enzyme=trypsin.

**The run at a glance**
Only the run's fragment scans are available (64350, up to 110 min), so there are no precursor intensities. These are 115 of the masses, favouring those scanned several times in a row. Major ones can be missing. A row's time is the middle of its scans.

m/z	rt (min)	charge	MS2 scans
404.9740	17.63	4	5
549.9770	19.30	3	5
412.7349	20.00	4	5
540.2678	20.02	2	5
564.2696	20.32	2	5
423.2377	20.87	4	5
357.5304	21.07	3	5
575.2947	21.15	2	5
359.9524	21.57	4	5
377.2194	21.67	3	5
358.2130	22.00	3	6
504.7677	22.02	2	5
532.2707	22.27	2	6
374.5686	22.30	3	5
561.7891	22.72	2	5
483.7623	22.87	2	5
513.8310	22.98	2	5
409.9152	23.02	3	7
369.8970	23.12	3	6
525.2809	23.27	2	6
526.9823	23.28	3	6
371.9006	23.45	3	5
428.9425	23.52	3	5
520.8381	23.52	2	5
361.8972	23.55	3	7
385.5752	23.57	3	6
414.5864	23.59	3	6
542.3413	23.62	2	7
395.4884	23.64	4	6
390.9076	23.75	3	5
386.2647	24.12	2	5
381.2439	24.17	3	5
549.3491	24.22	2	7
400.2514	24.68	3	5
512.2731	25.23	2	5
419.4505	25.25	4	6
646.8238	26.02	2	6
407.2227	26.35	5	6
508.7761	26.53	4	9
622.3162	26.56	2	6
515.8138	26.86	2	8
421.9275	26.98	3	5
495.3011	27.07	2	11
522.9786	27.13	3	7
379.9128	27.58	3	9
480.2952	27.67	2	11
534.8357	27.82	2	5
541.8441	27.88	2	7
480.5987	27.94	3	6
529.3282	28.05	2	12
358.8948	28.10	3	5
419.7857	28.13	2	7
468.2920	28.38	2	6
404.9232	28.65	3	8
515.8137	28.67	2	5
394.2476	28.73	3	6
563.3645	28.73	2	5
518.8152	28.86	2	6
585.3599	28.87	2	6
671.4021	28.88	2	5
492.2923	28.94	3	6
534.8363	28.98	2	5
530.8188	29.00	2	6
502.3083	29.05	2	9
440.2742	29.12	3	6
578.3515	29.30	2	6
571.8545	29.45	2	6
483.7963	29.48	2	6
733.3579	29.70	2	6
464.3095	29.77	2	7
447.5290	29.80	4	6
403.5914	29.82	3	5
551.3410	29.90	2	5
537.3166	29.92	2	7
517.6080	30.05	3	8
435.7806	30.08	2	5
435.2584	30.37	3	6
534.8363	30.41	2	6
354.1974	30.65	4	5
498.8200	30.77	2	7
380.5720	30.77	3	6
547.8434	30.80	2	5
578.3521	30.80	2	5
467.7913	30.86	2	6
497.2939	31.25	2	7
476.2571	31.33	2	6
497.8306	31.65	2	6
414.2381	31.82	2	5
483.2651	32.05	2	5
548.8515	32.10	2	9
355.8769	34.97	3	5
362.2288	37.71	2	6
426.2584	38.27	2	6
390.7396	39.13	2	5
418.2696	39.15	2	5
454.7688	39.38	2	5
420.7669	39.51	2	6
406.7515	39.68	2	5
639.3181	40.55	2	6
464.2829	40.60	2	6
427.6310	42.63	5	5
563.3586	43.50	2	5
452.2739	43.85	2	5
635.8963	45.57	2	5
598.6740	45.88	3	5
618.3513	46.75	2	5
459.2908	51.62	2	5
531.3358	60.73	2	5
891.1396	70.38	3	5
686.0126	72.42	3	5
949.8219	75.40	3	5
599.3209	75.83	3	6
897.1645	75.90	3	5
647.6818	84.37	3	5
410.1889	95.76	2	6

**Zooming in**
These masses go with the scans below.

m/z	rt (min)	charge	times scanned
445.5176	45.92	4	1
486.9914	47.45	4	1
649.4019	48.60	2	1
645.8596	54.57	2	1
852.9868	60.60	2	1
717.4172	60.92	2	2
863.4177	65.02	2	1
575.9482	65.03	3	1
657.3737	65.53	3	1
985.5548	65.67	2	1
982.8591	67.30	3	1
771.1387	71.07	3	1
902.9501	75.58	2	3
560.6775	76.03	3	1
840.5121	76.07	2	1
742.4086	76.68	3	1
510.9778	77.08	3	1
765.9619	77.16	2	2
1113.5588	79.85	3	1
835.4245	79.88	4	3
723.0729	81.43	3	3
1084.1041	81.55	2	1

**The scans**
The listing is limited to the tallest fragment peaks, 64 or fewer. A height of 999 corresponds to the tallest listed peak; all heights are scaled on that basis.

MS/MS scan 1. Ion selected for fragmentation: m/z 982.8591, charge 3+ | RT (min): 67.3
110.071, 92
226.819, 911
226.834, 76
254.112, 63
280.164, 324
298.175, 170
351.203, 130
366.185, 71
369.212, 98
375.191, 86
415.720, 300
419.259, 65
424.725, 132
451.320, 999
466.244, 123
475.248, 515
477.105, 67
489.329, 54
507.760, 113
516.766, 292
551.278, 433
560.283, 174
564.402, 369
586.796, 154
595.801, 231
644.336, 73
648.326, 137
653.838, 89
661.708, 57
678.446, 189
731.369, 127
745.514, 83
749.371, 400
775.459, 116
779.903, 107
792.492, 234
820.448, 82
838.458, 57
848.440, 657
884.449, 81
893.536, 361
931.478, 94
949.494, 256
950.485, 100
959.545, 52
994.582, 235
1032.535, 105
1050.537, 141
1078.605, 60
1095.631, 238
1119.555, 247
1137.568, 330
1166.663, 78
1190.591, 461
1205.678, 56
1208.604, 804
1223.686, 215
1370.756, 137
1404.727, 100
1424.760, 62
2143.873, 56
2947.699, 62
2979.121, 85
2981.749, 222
Marked peaks: 451.320 (y1); 564.402 (y2); 678.446 (y3); 792.492 (y4); 893.536 (y5); 994.582 (y6); 1095.631 (y7); 1166.663 (y8); 1223.686 (y9); 1370.756 (y10); 419.259 (b1); 648.326 (b3); 749.371 (b4); 848.440 (b5); 949.494 (b6); 1050.537 (b7); 1137.568 (b8); 1208.604 (b9); 1404.727 (b11); 775.459 (y4-NH3); 1078.605 (y7-NH3); 1205.678 (y9-H2O); 1424.760 (y11-NH3); 731.369 (b4-H2O); 931.478 (b6-H2O); 1032.535 (b7-H2O); 1119.555 (b8-H2O); 1190.591 (b9-H2O); 820.448 (a5); 280.164 (internal-PVT-H2O); 298.175 (internal-PVT); 369.212 (internal-APVT)
Rank 1: (+304.21)-NNDTVTTSAPVTAFGATTTNNIK(+304.21)
Confidence: 99%

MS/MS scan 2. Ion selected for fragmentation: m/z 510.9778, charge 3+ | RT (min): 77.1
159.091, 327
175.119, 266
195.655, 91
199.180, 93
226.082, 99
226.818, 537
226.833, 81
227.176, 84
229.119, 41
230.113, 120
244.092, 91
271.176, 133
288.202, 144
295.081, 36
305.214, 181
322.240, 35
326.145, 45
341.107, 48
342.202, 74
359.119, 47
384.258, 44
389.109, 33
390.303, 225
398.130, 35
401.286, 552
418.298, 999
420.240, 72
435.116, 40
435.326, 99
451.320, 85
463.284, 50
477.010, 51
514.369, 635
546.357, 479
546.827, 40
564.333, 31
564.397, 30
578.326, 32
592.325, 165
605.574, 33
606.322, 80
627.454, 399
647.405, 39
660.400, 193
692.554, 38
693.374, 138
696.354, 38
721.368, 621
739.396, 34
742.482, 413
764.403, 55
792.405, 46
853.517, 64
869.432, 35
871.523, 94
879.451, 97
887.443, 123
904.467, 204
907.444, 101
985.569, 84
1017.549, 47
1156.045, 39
Marked peaks: 175.119 (y1); 288.202 (y2); 401.286 (y3); 514.369 (y4); 627.454 (y5); 742.482 (y6); 871.523 (y7); 985.569 (y8); 418.298 (b1); 546.357 (b2); 660.400 (b3); 904.467 (b5); 1017.549 (b6); 271.176 (y2-NH3); 384.258 (y3-NH3); 853.517 (y7-H2O); 887.443 (b5-NH3); 390.303 (a1); 199.180 (internal-LI-CO); 226.082 (internal-NE-H2O); 227.176 (internal-LI); 229.119 (internal-DL); 244.092 (internal-NE); 341.107 (internal-NED-H2O); 342.202 (internal-DLI); 359.119 (internal-NED); 305.214 (tag ion)
Rank 1: (+304.21)-IQNEDLIILR
Confidence: 99%

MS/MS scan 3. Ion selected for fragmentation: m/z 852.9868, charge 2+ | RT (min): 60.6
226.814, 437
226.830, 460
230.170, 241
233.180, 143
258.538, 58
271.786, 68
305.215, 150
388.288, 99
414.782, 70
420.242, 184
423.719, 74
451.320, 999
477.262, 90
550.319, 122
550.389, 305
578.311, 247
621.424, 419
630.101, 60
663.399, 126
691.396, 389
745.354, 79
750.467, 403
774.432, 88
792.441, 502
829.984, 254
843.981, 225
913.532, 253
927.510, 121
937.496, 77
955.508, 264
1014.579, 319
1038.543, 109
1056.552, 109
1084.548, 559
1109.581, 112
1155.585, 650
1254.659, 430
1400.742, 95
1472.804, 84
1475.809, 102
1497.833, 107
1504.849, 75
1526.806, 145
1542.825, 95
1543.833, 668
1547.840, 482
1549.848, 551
Marked peaks: 451.320 (y1); 550.389 (y2); 621.424 (y3); 750.467 (y4); 913.532 (y5); 1014.579 (y6); 420.242 (b1); 477.262 (b2); 578.311 (b3); 691.396 (b4); 792.441 (b5); 955.508 (b6); 1084.548 (b7); 1155.585 (b8); 1254.659 (b9); 774.432 (b5-H2O); 937.496 (b6-H2O); 550.319 (a3); 663.399 (a4); 927.510 (a6); 1056.552 (a7); 843.981 (prec-H2O++); 305.215 (tag ion)
Rank 1: (+304.21)-S(+27.99)GTLTYEAVK(+304.21)
Confidence: 90%

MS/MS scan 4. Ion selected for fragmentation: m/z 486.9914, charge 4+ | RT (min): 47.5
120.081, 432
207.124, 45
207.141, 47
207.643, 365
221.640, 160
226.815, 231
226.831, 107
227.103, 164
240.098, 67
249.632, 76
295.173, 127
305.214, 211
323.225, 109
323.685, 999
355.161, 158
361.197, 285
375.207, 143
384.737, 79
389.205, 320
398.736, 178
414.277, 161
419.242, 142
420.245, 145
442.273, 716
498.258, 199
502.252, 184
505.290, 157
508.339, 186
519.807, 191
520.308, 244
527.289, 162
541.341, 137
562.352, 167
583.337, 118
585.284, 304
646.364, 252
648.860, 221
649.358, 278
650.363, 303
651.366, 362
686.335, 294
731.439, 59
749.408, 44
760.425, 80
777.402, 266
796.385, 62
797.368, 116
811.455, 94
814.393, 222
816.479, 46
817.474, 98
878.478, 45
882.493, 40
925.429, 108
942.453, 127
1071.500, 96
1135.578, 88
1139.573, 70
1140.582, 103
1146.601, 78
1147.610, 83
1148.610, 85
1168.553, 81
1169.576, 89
Marked peaks: 361.197 (y2); 498.258 (y3); 249.632 (y3++); 585.284 (y4); 686.335 (y5); 814.393 (y6); 942.453 (y7); 1071.500 (y8); 1168.553 (y9); 442.273 (b1); 221.640 (b1++); 295.173 (b2++); 646.364 (b3); 323.685 (b3++); 777.402 (b4); 389.205 (b4++); 502.252 (b6++); 796.385 (y6-H2O); 797.368 (y6-NH3); 925.429 (y7-NH3); 414.277 (a1); 749.408 (a4); 227.103 (internal-PE); 355.161 (internal-PEQ); 120.081 (imm(F)); 305.214 (tag ion)
Rank 1: (+304.21)-HFGMPEQQTSHWR
Confidence: 99%

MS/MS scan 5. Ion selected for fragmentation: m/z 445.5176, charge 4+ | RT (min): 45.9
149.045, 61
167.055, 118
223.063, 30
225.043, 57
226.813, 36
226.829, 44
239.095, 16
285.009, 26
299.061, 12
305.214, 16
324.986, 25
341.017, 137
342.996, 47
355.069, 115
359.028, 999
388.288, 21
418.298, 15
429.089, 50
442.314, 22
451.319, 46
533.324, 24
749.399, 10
Marked peaks: 451.319 (y1); 442.314 (y2++); 418.298 (b1); 533.324 (b2); 749.399 (b4); 305.214 (tag ion)
Rank 1: (+304.21)-LDTDM(+15.99)K(+304.21)K(+304.21)
Confidence: 90%

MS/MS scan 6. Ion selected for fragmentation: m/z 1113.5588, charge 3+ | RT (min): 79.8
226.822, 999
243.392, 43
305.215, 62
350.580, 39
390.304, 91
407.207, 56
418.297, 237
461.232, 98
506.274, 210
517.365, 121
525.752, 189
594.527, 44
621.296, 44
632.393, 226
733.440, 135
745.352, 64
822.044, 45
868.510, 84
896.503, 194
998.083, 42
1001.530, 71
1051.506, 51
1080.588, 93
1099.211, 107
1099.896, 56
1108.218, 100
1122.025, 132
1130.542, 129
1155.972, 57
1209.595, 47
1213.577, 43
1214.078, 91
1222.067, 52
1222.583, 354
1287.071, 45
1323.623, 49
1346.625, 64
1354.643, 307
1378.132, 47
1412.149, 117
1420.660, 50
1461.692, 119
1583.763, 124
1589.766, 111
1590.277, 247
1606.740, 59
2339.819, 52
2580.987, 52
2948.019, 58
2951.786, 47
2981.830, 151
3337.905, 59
Marked peaks: 407.207 (y3); 506.274 (y4); 621.296 (y5); 461.232 (y8++); 525.752 (y9++); 418.297 (b1); 517.365 (b2); 632.393 (b3); 733.440 (b4); 896.503 (b5); 1080.588 (b7); 1213.577 (y22-NH3++); 390.304 (a1); 868.510 (a5); 305.215 (tag ion); 1214.078 (y22-NH3++ iso1)
Rank 1: (+304.21)-LVDTYPSPPTQVNWLGTDESGRDVMTR
Confidence: 90%

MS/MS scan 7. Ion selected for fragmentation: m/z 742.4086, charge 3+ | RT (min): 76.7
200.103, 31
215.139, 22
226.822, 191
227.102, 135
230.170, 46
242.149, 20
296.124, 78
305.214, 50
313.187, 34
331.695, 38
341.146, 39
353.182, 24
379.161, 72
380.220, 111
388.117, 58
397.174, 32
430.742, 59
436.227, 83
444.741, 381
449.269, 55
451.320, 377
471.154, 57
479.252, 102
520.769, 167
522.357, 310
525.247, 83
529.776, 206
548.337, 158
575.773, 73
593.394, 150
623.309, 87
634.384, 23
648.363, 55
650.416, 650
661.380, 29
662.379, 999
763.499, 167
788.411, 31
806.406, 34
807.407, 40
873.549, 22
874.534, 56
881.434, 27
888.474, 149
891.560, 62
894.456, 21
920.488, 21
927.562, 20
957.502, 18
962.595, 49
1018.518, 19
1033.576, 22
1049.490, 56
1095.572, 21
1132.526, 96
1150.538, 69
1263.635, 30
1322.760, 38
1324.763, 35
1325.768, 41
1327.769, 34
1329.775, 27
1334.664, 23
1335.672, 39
Marked peaks: none
Rank 1: no reliable match

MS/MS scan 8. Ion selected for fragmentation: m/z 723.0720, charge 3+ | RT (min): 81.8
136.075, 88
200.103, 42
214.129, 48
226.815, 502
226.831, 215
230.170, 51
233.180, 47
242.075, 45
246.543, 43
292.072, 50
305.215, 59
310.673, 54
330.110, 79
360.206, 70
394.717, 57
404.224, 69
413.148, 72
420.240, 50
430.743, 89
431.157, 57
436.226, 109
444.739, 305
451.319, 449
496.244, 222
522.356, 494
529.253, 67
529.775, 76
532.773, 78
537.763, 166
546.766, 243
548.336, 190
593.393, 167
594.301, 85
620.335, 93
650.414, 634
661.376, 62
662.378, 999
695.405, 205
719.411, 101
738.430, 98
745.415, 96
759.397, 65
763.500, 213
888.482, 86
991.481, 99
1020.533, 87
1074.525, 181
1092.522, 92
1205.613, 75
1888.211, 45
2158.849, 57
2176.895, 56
Marked peaks: 451.319 (y1); 522.356 (y2); 593.393 (y3); 650.414 (y4); 763.500 (y5); 548.336 (b3); 662.378 (b4); 991.481 (b7); 1092.522 (b8); 1205.613 (b9); 1074.525 (b8-H2O); 200.103 (internal-AQ); 330.110 (internal-PEC); 431.157 (internal-PECT); 305.215 (tag ion)
Rank 1: (+304.21)-GSVNPECTLAQLGAAK(+304.21)
Confidence: 99%

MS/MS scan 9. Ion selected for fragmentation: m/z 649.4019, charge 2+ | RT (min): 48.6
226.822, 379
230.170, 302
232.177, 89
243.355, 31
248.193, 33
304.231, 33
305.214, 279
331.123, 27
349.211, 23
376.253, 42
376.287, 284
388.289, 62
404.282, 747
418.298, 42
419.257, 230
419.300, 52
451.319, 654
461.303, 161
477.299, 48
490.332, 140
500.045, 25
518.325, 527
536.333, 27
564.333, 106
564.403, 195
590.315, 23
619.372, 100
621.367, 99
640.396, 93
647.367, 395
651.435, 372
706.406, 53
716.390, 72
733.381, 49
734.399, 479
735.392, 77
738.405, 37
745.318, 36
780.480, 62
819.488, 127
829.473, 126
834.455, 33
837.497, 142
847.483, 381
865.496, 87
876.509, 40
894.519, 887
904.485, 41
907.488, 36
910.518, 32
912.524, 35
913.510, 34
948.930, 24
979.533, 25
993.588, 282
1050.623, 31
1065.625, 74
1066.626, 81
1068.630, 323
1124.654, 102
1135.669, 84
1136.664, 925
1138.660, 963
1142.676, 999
Marked peaks: 451.319 (y1); 564.403 (y2); 651.435 (y3); 780.480 (y4); 837.497 (y5); 419.257 (y5++); 894.519 (y6); 404.282 (b1); 461.303 (b2); 518.325 (b3); 647.367 (b4); 734.399 (b5); 847.483 (b6); 819.488 (y5-H2O); 876.509 (y6-H2O); 716.390 (b5-H2O); 829.473 (b6-H2O); 376.287 (a1); 490.332 (a3); 619.372 (a4); 706.406 (a5); 640.396 (prec-H2O++); 331.123 (internal-GGES); 305.214 (tag ion)
Rank 1: (+304.21)-VGGESIK(+304.21)
Confidence: 99%

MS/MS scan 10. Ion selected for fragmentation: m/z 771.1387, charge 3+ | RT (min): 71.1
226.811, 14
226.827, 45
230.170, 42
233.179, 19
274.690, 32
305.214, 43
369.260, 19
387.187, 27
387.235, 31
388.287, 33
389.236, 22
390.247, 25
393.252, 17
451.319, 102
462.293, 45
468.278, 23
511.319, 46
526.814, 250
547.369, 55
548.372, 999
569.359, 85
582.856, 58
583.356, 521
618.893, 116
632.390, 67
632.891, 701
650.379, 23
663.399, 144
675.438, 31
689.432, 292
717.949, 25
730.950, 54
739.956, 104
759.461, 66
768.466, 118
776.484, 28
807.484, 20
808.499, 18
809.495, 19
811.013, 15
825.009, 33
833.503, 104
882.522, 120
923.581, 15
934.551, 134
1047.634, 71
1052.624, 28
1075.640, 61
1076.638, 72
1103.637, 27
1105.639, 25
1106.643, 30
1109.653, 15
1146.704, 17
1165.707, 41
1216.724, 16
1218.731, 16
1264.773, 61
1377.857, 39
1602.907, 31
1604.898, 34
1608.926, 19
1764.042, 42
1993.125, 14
Marked peaks: 451.319 (y1); 548.372 (y2); 274.690 (y2++); 663.399 (y3); 776.484 (y4); 833.503 (y5); 934.551 (y6); 1047.634 (y7); 1146.704 (y8); 369.260 (b1++); 923.581 (b3); 462.293 (b3++); 1052.624 (b4); 526.814 (b4++); 1165.707 (b5); 583.356 (b5++); 1264.773 (b6); 632.891 (b6++); 1377.857 (b7); 689.432 (b7++); 739.956 (b8++); 768.466 (b9++); 825.009 (b10++); 1764.042 (b11); 882.522 (b11++); 759.461 (y4-NH3); 730.950 (b8-H2O++); 387.187 (internal-TGID); 305.214 (tag ion)
Rank 1: (+304.21)-K(+304.21)GEELVITGIDPK(+304.21)
Confidence: 99%

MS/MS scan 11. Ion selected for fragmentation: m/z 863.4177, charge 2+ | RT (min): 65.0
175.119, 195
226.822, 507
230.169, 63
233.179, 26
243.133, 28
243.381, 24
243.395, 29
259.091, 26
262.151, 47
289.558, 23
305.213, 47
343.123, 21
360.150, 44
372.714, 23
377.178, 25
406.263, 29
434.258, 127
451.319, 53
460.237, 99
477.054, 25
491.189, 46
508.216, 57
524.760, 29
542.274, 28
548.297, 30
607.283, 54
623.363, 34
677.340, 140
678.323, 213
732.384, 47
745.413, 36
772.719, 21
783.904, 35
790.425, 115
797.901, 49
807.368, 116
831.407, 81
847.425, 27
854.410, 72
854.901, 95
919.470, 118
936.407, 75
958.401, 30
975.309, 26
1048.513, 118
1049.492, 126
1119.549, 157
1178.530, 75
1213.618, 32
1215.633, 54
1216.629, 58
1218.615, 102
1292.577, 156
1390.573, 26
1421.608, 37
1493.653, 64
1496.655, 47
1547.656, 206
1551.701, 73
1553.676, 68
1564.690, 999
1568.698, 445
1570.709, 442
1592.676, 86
Marked peaks: 175.119 (y1); 377.178 (y3); 508.216 (y4); 607.283 (y5); 678.323 (y6); 807.368 (y7); 936.407 (y8); 1049.492 (y9); 1178.530 (y10); 1292.577 (y11); 434.258 (b1); 548.297 (b2); 677.340 (b3); 790.425 (b4); 919.470 (b5); 1048.513 (b6); 1119.549 (b7); 1218.615 (b8); 1551.701 (b11); 360.150 (y3-NH3); 491.189 (y4-NH3); 406.263 (a1); 854.410 (prec-H2O++); 854.901 (prec-NH3++); 305.213 (tag ion)
Rank 1: (+304.21)-ENELEEAVMSDR
Confidence: 99%

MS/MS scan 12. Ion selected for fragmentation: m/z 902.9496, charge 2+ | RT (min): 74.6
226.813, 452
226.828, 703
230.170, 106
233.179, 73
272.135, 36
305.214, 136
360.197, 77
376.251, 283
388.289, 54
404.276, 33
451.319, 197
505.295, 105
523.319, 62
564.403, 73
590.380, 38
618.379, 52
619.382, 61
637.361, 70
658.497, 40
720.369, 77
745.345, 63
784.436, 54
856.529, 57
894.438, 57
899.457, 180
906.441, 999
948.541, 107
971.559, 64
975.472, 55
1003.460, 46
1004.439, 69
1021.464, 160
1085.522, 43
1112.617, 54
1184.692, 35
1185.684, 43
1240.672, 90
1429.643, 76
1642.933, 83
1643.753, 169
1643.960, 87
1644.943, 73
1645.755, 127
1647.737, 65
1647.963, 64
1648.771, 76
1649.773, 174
Marked peaks: 360.197 (y3); 720.369 (y6); 906.441 (y8); 1021.464 (y9); 1429.643 (y12); 376.251 (b1); 523.319 (b2); 637.361 (b3); 784.436 (b4); 899.457 (b5); 1085.522 (b7); 272.135 (y2-NH3); 1003.460 (y9-H2O); 1004.439 (y9-NH3); 894.438 (prec-NH3++); 305.214 (tag ion)
Rank 1: (+304.21)-AFNFDGEFNVANR
Confidence: 99%

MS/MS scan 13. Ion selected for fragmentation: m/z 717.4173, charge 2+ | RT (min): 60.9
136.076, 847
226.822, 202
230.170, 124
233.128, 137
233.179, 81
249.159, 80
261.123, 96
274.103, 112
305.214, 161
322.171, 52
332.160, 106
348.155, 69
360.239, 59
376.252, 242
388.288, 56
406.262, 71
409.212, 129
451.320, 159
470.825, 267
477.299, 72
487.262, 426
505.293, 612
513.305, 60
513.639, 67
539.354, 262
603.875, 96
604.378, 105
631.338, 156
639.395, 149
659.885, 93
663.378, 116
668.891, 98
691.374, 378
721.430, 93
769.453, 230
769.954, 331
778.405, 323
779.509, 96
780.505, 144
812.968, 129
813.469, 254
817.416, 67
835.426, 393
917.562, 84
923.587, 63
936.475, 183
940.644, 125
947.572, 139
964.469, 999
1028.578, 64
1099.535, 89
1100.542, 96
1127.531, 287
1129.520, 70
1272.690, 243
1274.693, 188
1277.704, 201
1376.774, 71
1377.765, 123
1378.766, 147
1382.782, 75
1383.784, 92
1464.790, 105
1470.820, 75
Marked peaks: 487.262 (y5); 1028.578 (y10); 406.262 (b1); 947.572 (b6); 659.885 (b10++); 305.214 (tag ion)
Rank 1: (+304.21)-TVLTIDTGGRP
Confidence: 90%

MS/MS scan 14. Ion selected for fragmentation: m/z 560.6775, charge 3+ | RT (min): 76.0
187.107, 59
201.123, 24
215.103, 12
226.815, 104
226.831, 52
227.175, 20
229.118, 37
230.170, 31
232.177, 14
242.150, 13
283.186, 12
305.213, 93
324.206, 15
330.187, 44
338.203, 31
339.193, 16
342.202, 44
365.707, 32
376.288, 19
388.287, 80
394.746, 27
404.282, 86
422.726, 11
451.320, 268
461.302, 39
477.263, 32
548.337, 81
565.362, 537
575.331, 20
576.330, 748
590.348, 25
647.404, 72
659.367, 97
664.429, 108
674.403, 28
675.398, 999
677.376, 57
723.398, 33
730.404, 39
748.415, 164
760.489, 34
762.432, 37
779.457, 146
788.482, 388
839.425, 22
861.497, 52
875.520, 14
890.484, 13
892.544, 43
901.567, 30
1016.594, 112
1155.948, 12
Marked peaks: 451.320 (y1); 565.362 (y2); 283.186 (y2++); 664.429 (y3); 779.457 (y4); 892.544 (y5); 404.282 (b1); 461.302 (b2); 576.330 (b3); 675.398 (b4); 788.482 (b5); 901.567 (b6); 1016.594 (b7); 647.404 (y3-NH3); 324.206 (y3-NH3++); 762.432 (y4-NH3); 875.520 (y5-NH3); 376.288 (a1); 548.337 (a3); 760.489 (a5); 187.107 (internal-DV-CO); 201.123 (internal-LD-CO); 215.103 (internal-DV); 227.175 (internal-IL); 229.118 (internal-LD); 342.202 (internal-ILD); 305.213 (tag ion)
Rank 1: (+304.21)-VGDVILDVNK(+304.21)
Confidence: 99%

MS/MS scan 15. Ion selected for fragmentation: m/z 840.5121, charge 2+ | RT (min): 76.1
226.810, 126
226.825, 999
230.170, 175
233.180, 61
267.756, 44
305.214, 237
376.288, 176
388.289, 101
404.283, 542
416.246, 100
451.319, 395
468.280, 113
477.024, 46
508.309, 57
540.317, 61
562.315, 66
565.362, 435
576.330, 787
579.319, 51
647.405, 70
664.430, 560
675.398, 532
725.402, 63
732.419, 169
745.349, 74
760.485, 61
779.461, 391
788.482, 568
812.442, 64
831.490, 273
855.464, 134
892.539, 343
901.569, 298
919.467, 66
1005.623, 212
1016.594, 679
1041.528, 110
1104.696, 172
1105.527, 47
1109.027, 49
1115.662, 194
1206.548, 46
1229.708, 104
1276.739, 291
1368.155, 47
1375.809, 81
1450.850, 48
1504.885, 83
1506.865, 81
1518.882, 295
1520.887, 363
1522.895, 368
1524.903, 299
Same neutral mass as scan 14, in a different charge state and at about the same time. Shared peaks include scan 14's b5, b6, b7, y1, y2, y3, y4 and y5.
Marked peaks: 451.319 (y1); 565.362 (y2); 664.430 (y3); 779.461 (y4); 892.539 (y5); 1005.623 (y6); 1104.696 (y7); 1276.739 (y9); 404.283 (b1); 576.330 (b3); 675.398 (b4); 788.482 (b5); 901.569 (b6); 1016.594 (b7); 1115.662 (b8); 1229.708 (b9); 647.405 (y3-NH3); 376.288 (a1); 760.485 (a5); 305.214 (tag ion)
Rank 1: (+304.21)-VGDVILDVNK(+304.21)
Confidence: 99%

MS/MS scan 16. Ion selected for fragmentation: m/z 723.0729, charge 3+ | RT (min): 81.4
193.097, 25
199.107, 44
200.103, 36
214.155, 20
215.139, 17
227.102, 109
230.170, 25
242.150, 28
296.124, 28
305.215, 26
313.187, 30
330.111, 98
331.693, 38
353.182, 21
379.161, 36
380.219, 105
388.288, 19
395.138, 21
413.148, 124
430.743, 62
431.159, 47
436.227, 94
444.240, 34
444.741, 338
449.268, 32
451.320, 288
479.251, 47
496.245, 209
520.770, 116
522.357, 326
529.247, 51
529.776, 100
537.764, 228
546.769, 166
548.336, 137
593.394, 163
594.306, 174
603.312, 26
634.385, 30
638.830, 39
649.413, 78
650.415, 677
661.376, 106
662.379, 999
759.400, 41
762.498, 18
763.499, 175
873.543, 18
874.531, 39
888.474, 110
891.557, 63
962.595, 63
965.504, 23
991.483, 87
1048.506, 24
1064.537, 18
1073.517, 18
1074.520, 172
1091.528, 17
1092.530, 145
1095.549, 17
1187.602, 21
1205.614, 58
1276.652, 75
The same precursor as scan 8 and at about the same time. Recurring here: that scan's b7, b8, b9, y1, y2, y3, y4 and y5.
Marked peaks: 451.320 (y1); 522.357 (y2); 593.394 (y3); 650.415 (y4); 763.499 (y5); 891.557 (y6); 962.595 (y7); 449.268 (b2); 548.336 (b3); 662.379 (b4); 888.474 (b6); 991.483 (b7); 1092.530 (b8); 1205.614 (b9); 1276.652 (b10); 874.531 (y6-NH3); 1074.520 (b8-H2O); 1187.602 (b9-H2O); 634.385 (a4); 1064.537 (a8); 199.107 (internal-PE-CO); 200.103 (internal-AQ); 214.155 (internal-QL-CO); 215.139 (internal-TL); 227.102 (internal-PE); 242.150 (internal-QL); 313.187 (internal-LAQ); 330.111 (internal-PEC); 431.159 (internal-PECT); 305.215 (tag ion)
Rank 1: (+304.21)-GSVNPECTLAQLGAAK(+304.21)
Confidence: 99%

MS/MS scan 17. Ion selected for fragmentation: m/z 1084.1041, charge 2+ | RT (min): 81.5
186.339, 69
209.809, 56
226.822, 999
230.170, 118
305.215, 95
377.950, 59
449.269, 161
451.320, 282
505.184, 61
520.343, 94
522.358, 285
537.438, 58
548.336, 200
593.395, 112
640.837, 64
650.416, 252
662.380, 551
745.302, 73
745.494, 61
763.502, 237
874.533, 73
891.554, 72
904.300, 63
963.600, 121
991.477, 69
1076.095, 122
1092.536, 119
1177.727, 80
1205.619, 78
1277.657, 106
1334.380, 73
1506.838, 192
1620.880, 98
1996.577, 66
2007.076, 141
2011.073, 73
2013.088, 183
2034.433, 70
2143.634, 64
The same neutral mass as scan 8, in a different charge state and at about the same time. Shared peaks include that scan's b7, b8, b9, y1, y2, y3, y4 and y5.
Marked peaks: 451.320 (y1); 522.358 (y2); 593.395 (y3); 650.416 (y4); 763.502 (y5); 891.554 (y6); 449.269 (b2); 548.336 (b3); 662.380 (b4); 991.477 (b7); 1092.536 (b8); 1205.619 (b9); 874.533 (y6-NH3); 520.343 (a3); 305.215 (tag ion)
Rank 1: (+304.21)-GSVNPECTLAQLGAAK(+304.21)
Confidence: 99%

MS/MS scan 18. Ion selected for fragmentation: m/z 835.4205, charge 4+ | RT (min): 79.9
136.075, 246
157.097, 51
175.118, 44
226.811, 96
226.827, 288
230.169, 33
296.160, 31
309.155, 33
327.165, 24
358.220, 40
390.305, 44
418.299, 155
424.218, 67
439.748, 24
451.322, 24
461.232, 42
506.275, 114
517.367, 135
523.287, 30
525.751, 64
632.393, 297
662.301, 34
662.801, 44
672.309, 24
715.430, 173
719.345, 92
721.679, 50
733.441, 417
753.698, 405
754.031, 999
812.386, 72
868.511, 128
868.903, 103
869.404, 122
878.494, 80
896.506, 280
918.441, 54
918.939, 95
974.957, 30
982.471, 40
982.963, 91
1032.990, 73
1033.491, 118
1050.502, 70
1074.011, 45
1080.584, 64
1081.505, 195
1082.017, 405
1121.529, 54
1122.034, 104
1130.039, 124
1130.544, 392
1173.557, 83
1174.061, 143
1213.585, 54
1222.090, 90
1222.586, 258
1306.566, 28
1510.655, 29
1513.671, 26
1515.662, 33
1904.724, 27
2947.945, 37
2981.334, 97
Same neutral mass as scan 6, at another charge and at about the same time. The peaks in common include that scan's b2, b3, b4, b5, b7, y4, y8++ and y9++.
Marked peaks: 175.118 (y1); 506.275 (y4); 461.232 (y8++); 1050.502 (y9); 525.751 (y9++); 662.301 (y12++); 868.903 (y15++); 918.441 (y16++); 982.471 (y17++); 1032.990 (y18++); 1130.039 (y20++); 753.698 (y20+++); 1173.557 (y21++); 1222.090 (y22++); 869.404 (y23+++); 418.299 (b1); 517.367 (b2); 632.393 (b3); 733.441 (b4); 896.506 (b5); 1080.584 (b7); 1306.566 (y12-NH3); 1121.529 (y20-NH3++); 1213.585 (y22-NH3++); 715.430 (b4-H2O); 878.494 (b5-H2O); 390.305 (a1); 868.511 (a5); 296.160 (internal-PPT); 309.155 (internal-PTQ-H2O); 327.165 (internal-PTQ); 424.218 (internal-PPTQ); 523.287 (internal-PPTQV); 136.075 (imm(Y)); 662.801 (y12++ iso1); 754.031 (y20+++ iso1); 918.939 (y16++ iso1); 1033.491 (y18++ iso1); 1122.034 (y20-NH3++ iso1); 1174.061 (y21++ iso1); 1222.586 (y22++ iso1)
Rank 1: (+304.21)-LVDTYPSPPTQVNWLGTDESGRDVMTR
Confidence: 99%

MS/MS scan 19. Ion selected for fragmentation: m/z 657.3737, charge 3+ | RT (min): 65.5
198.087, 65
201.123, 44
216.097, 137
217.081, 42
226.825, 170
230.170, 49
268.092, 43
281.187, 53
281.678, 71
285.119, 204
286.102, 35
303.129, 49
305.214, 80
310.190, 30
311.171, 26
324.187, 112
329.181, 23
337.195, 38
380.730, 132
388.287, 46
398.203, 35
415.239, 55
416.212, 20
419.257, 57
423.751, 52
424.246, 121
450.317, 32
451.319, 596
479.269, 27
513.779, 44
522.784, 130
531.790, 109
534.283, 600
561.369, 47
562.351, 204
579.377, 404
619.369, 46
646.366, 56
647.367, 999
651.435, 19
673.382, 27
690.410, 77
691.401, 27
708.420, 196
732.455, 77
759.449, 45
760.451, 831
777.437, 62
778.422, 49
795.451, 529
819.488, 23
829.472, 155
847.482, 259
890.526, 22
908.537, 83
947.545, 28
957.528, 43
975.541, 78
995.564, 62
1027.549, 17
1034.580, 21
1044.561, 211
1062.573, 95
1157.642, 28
Marked peaks: 451.319 (y1); 579.377 (y2); 708.420 (y3); 795.451 (y4); 908.537 (y5); 995.564 (y6); 419.257 (b1); 534.283 (b2); 647.367 (b3); 760.451 (b4); 847.482 (b5); 975.541 (b6); 1062.573 (b7); 561.369 (y2-H2O); 562.351 (y2-NH3); 281.678 (y2-NH3++); 690.410 (y3-H2O); 777.437 (y4-H2O); 778.422 (y4-NH3); 890.526 (y5-H2O); 829.472 (b5-H2O); 957.528 (b6-H2O); 1044.561 (b7-H2O); 1157.642 (b8-H2O); 619.369 (a3); 732.455 (a4); 819.488 (a5); 947.545 (a6); 1034.580 (a7); 198.087 (internal-SQ-H2O); 201.123 (internal-LS); 216.097 (internal-SQ); 217.081 (internal-SE); 285.119 (internal-SQS-H2O); 303.129 (internal-SQS); 311.171 (internal-LSQ-H2O); 329.181 (internal-LSQ); 416.212 (internal-LSQS); 305.214 (tag ion)
Rank 1: (+304.21)-NDLLSQSLSEQK(+304.21)
Confidence: 99%

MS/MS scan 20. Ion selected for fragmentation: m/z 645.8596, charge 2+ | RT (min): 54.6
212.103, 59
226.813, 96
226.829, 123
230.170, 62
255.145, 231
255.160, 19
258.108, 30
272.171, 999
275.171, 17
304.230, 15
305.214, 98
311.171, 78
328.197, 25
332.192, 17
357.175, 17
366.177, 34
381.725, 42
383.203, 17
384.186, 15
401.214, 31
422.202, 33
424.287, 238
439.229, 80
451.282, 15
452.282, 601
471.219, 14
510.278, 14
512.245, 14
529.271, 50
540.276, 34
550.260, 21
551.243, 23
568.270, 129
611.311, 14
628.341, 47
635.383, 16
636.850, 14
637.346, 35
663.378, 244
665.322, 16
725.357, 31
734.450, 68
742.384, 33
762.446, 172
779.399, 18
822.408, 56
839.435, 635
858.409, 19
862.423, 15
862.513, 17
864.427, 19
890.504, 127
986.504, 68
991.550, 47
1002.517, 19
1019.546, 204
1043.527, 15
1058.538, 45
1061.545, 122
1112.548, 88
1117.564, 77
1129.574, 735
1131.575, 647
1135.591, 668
Marked peaks: 272.171 (y2); 401.214 (y3); 529.271 (y4); 628.341 (y5); 742.384 (y6); 839.435 (y7); 452.282 (b1); 663.378 (b3); 762.446 (b4); 890.504 (b5); 1019.546 (b6); 255.145 (y2-NH3); 383.203 (y3-H2O); 384.186 (y3-NH3); 512.245 (y4-NH3); 611.311 (y5-NH3); 725.357 (y6-NH3); 822.408 (y7-NH3); 1002.517 (b6-NH3); 424.287 (a1); 635.383 (a3); 734.450 (a4); 862.513 (a5); 991.550 (a6); 636.850 (prec-H2O++); 637.346 (prec-NH3++); 212.103 (internal-PN); 258.108 (internal-QE); 311.171 (internal-PNV); 357.175 (internal-VQE); 439.229 (internal-PNVQ); 471.219 (internal-NVQE); 568.270 (internal-PNVQE); 665.322 (internal-PNVQEP); 305.214 (tag ion)
Rank 1: (+304.21)-FPNVQEPR
Confidence: 99%

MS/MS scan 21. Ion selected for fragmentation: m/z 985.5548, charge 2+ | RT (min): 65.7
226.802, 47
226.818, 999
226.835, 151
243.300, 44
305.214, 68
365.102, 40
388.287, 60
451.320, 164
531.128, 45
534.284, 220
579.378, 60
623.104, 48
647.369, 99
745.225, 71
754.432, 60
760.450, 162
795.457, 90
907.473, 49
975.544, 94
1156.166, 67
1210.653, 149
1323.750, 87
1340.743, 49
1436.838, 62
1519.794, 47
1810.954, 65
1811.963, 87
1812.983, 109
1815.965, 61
The same neutral mass as scan 19, at another charge and at about the same time. The peaks in common include scan 19's b2, b3, b4, b6, y1, y2 and y4.
Marked peaks: 451.320 (y1); 579.378 (y2); 795.457 (y4); 1210.653 (y8); 1323.750 (y9); 1436.838 (y10); 534.284 (b2); 647.369 (b3); 760.450 (b4); 975.544 (b6); 1519.794 (b11); 305.214 (tag ion)
Rank 1: (+304.21)-NDLLSQSLSEQK(+304.21)
Confidence: 99%

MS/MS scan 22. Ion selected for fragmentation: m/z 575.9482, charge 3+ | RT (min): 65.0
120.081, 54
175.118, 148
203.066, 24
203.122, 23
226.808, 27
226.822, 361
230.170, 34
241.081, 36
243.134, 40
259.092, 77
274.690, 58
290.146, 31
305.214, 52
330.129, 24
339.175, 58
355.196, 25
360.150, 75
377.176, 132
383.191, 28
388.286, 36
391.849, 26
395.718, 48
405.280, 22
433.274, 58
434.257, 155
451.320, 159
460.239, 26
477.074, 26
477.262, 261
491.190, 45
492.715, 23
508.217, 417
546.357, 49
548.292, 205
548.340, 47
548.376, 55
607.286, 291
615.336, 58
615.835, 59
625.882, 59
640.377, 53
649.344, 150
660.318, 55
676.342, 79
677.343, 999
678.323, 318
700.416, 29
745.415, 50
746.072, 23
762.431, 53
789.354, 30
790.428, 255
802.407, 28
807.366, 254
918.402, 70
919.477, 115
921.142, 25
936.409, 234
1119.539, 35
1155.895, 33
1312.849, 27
Same neutral mass as scan 11, in a different charge state and at about the same time. Shared peaks include scan 11's b7, y1, y3, y4, y5, y6, y7 and y8.
Marked peaks: 175.118 (y1); 290.146 (y2); 377.176 (y3); 508.217 (y4); 607.286 (y5); 678.323 (y6); 807.366 (y7); 936.409 (y8); 434.257 (b1); 548.292 (b2); 677.343 (b3); 790.428 (b4); 919.477 (b5); 1119.539 (b7); 360.150 (y3-NH3); 491.190 (y4-NH3); 789.354 (y7-H2O); 918.402 (y8-H2O); 660.318 (b3-NH3); 649.344 (a3); 762.431 (a4); 203.066 (internal-SD); 241.081 (internal-EE-H2O); 243.134 (internal-EL); 259.092 (internal-EE); 330.129 (internal-EEA); 305.214 (tag ion)
Rank 1: (+304.21)-ENELEEAVMSDR
Confidence: 99%

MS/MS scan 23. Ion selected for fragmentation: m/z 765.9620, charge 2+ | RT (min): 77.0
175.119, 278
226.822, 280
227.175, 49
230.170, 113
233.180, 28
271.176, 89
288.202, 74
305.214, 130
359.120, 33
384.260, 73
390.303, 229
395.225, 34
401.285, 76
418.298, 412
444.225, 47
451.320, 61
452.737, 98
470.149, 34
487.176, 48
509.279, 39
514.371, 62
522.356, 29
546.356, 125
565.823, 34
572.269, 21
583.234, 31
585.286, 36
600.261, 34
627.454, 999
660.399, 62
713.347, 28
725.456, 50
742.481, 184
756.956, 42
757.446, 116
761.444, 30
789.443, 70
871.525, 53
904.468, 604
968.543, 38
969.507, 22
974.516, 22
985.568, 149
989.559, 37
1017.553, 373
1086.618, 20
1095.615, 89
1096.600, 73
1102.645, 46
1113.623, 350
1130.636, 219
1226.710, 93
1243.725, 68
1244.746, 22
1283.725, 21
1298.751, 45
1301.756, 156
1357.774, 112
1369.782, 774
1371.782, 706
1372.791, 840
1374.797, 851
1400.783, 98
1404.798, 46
Same neutral mass as scan 2, at another charge and at about the same time. The peaks in common include scan 2's y1, y2, y3, y4, y5, y6, y7 and y8.
Marked peaks: 175.119 (y1); 288.202 (y2); 401.285 (y3); 514.371 (y4); 627.454 (y5); 742.481 (y6); 871.525 (y7); 985.568 (y8); 1113.623 (y9); 418.298 (b1); 546.356 (b2); 660.399 (b3); 789.443 (b4); 904.468 (b5); 1017.553 (b6); 1130.636 (b7); 1243.725 (b8); 271.176 (y2-NH3); 384.260 (y3-NH3); 725.456 (y6-NH3); 968.543 (y8-NH3); 1095.615 (y9-H2O); 1096.600 (y9-NH3); 390.303 (a1); 761.444 (a4); 989.559 (a6); 1102.645 (a7); 756.956 (prec-H2O++); 757.446 (prec-NH3++); 227.175 (internal-LI); 359.120 (internal-NED); 487.176 (internal-QNED); 305.214 (tag ion)
Rank 1: (+304.21)-IQNEDLIILR
Confidence: 99%

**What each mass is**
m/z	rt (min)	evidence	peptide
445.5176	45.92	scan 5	(+304.21)-LDTDM(+15.99)K(+304.21)K(+304.21)
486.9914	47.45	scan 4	(+304.21)-HFGMPEQQTSHWR
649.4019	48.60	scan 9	(+304.21)-VGGESIK(+304.21)
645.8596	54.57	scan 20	(+304.21)-FPNVQEPR
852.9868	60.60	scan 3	(+304.21)-S(+27.99)GTLTYEAVK(+304.21)
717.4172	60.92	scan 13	(+304.21)-TVLTIDTGGRP
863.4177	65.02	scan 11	(+304.21)-ENELEEAVMSDR
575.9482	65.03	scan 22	(+304.21)-ENELEEAVMSDR
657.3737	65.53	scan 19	(+304.21)-NDLLSQSLSEQK(+304.21)
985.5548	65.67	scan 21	(+304.21)-NDLLSQSLSEQK(+304.21)
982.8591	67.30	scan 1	(+304.21)-NNDTVTTSAPVTAFGATTTNNIK(+304.21)
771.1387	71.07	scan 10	(+304.21)-K(+304.21)GEELVITGIDPK(+304.21)
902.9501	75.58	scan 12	(+304.21)-AFNFDGEFNVANR
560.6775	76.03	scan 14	(+304.21)-VGDVILDVNK(+304.21)
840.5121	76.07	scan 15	(+304.21)-VGDVILDVNK(+304.21)
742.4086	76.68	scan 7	unlabelled
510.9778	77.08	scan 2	(+304.21)-IQNEDLIILR
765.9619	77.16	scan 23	(+304.21)-IQNEDLIILR
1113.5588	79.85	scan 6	(+304.21)-LVDTYPSPPTQVNWLGTDESGRDVMTR
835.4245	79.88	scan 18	(+304.21)-LVDTYPSPPTQVNWLGTDESGRDVMTR
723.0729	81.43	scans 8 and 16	(+304.21)-GSVNPECTLAQLGAAK(+304.21)
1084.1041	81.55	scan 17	(+304.21)-GSVNPECTLAQLGAAK(+304.21)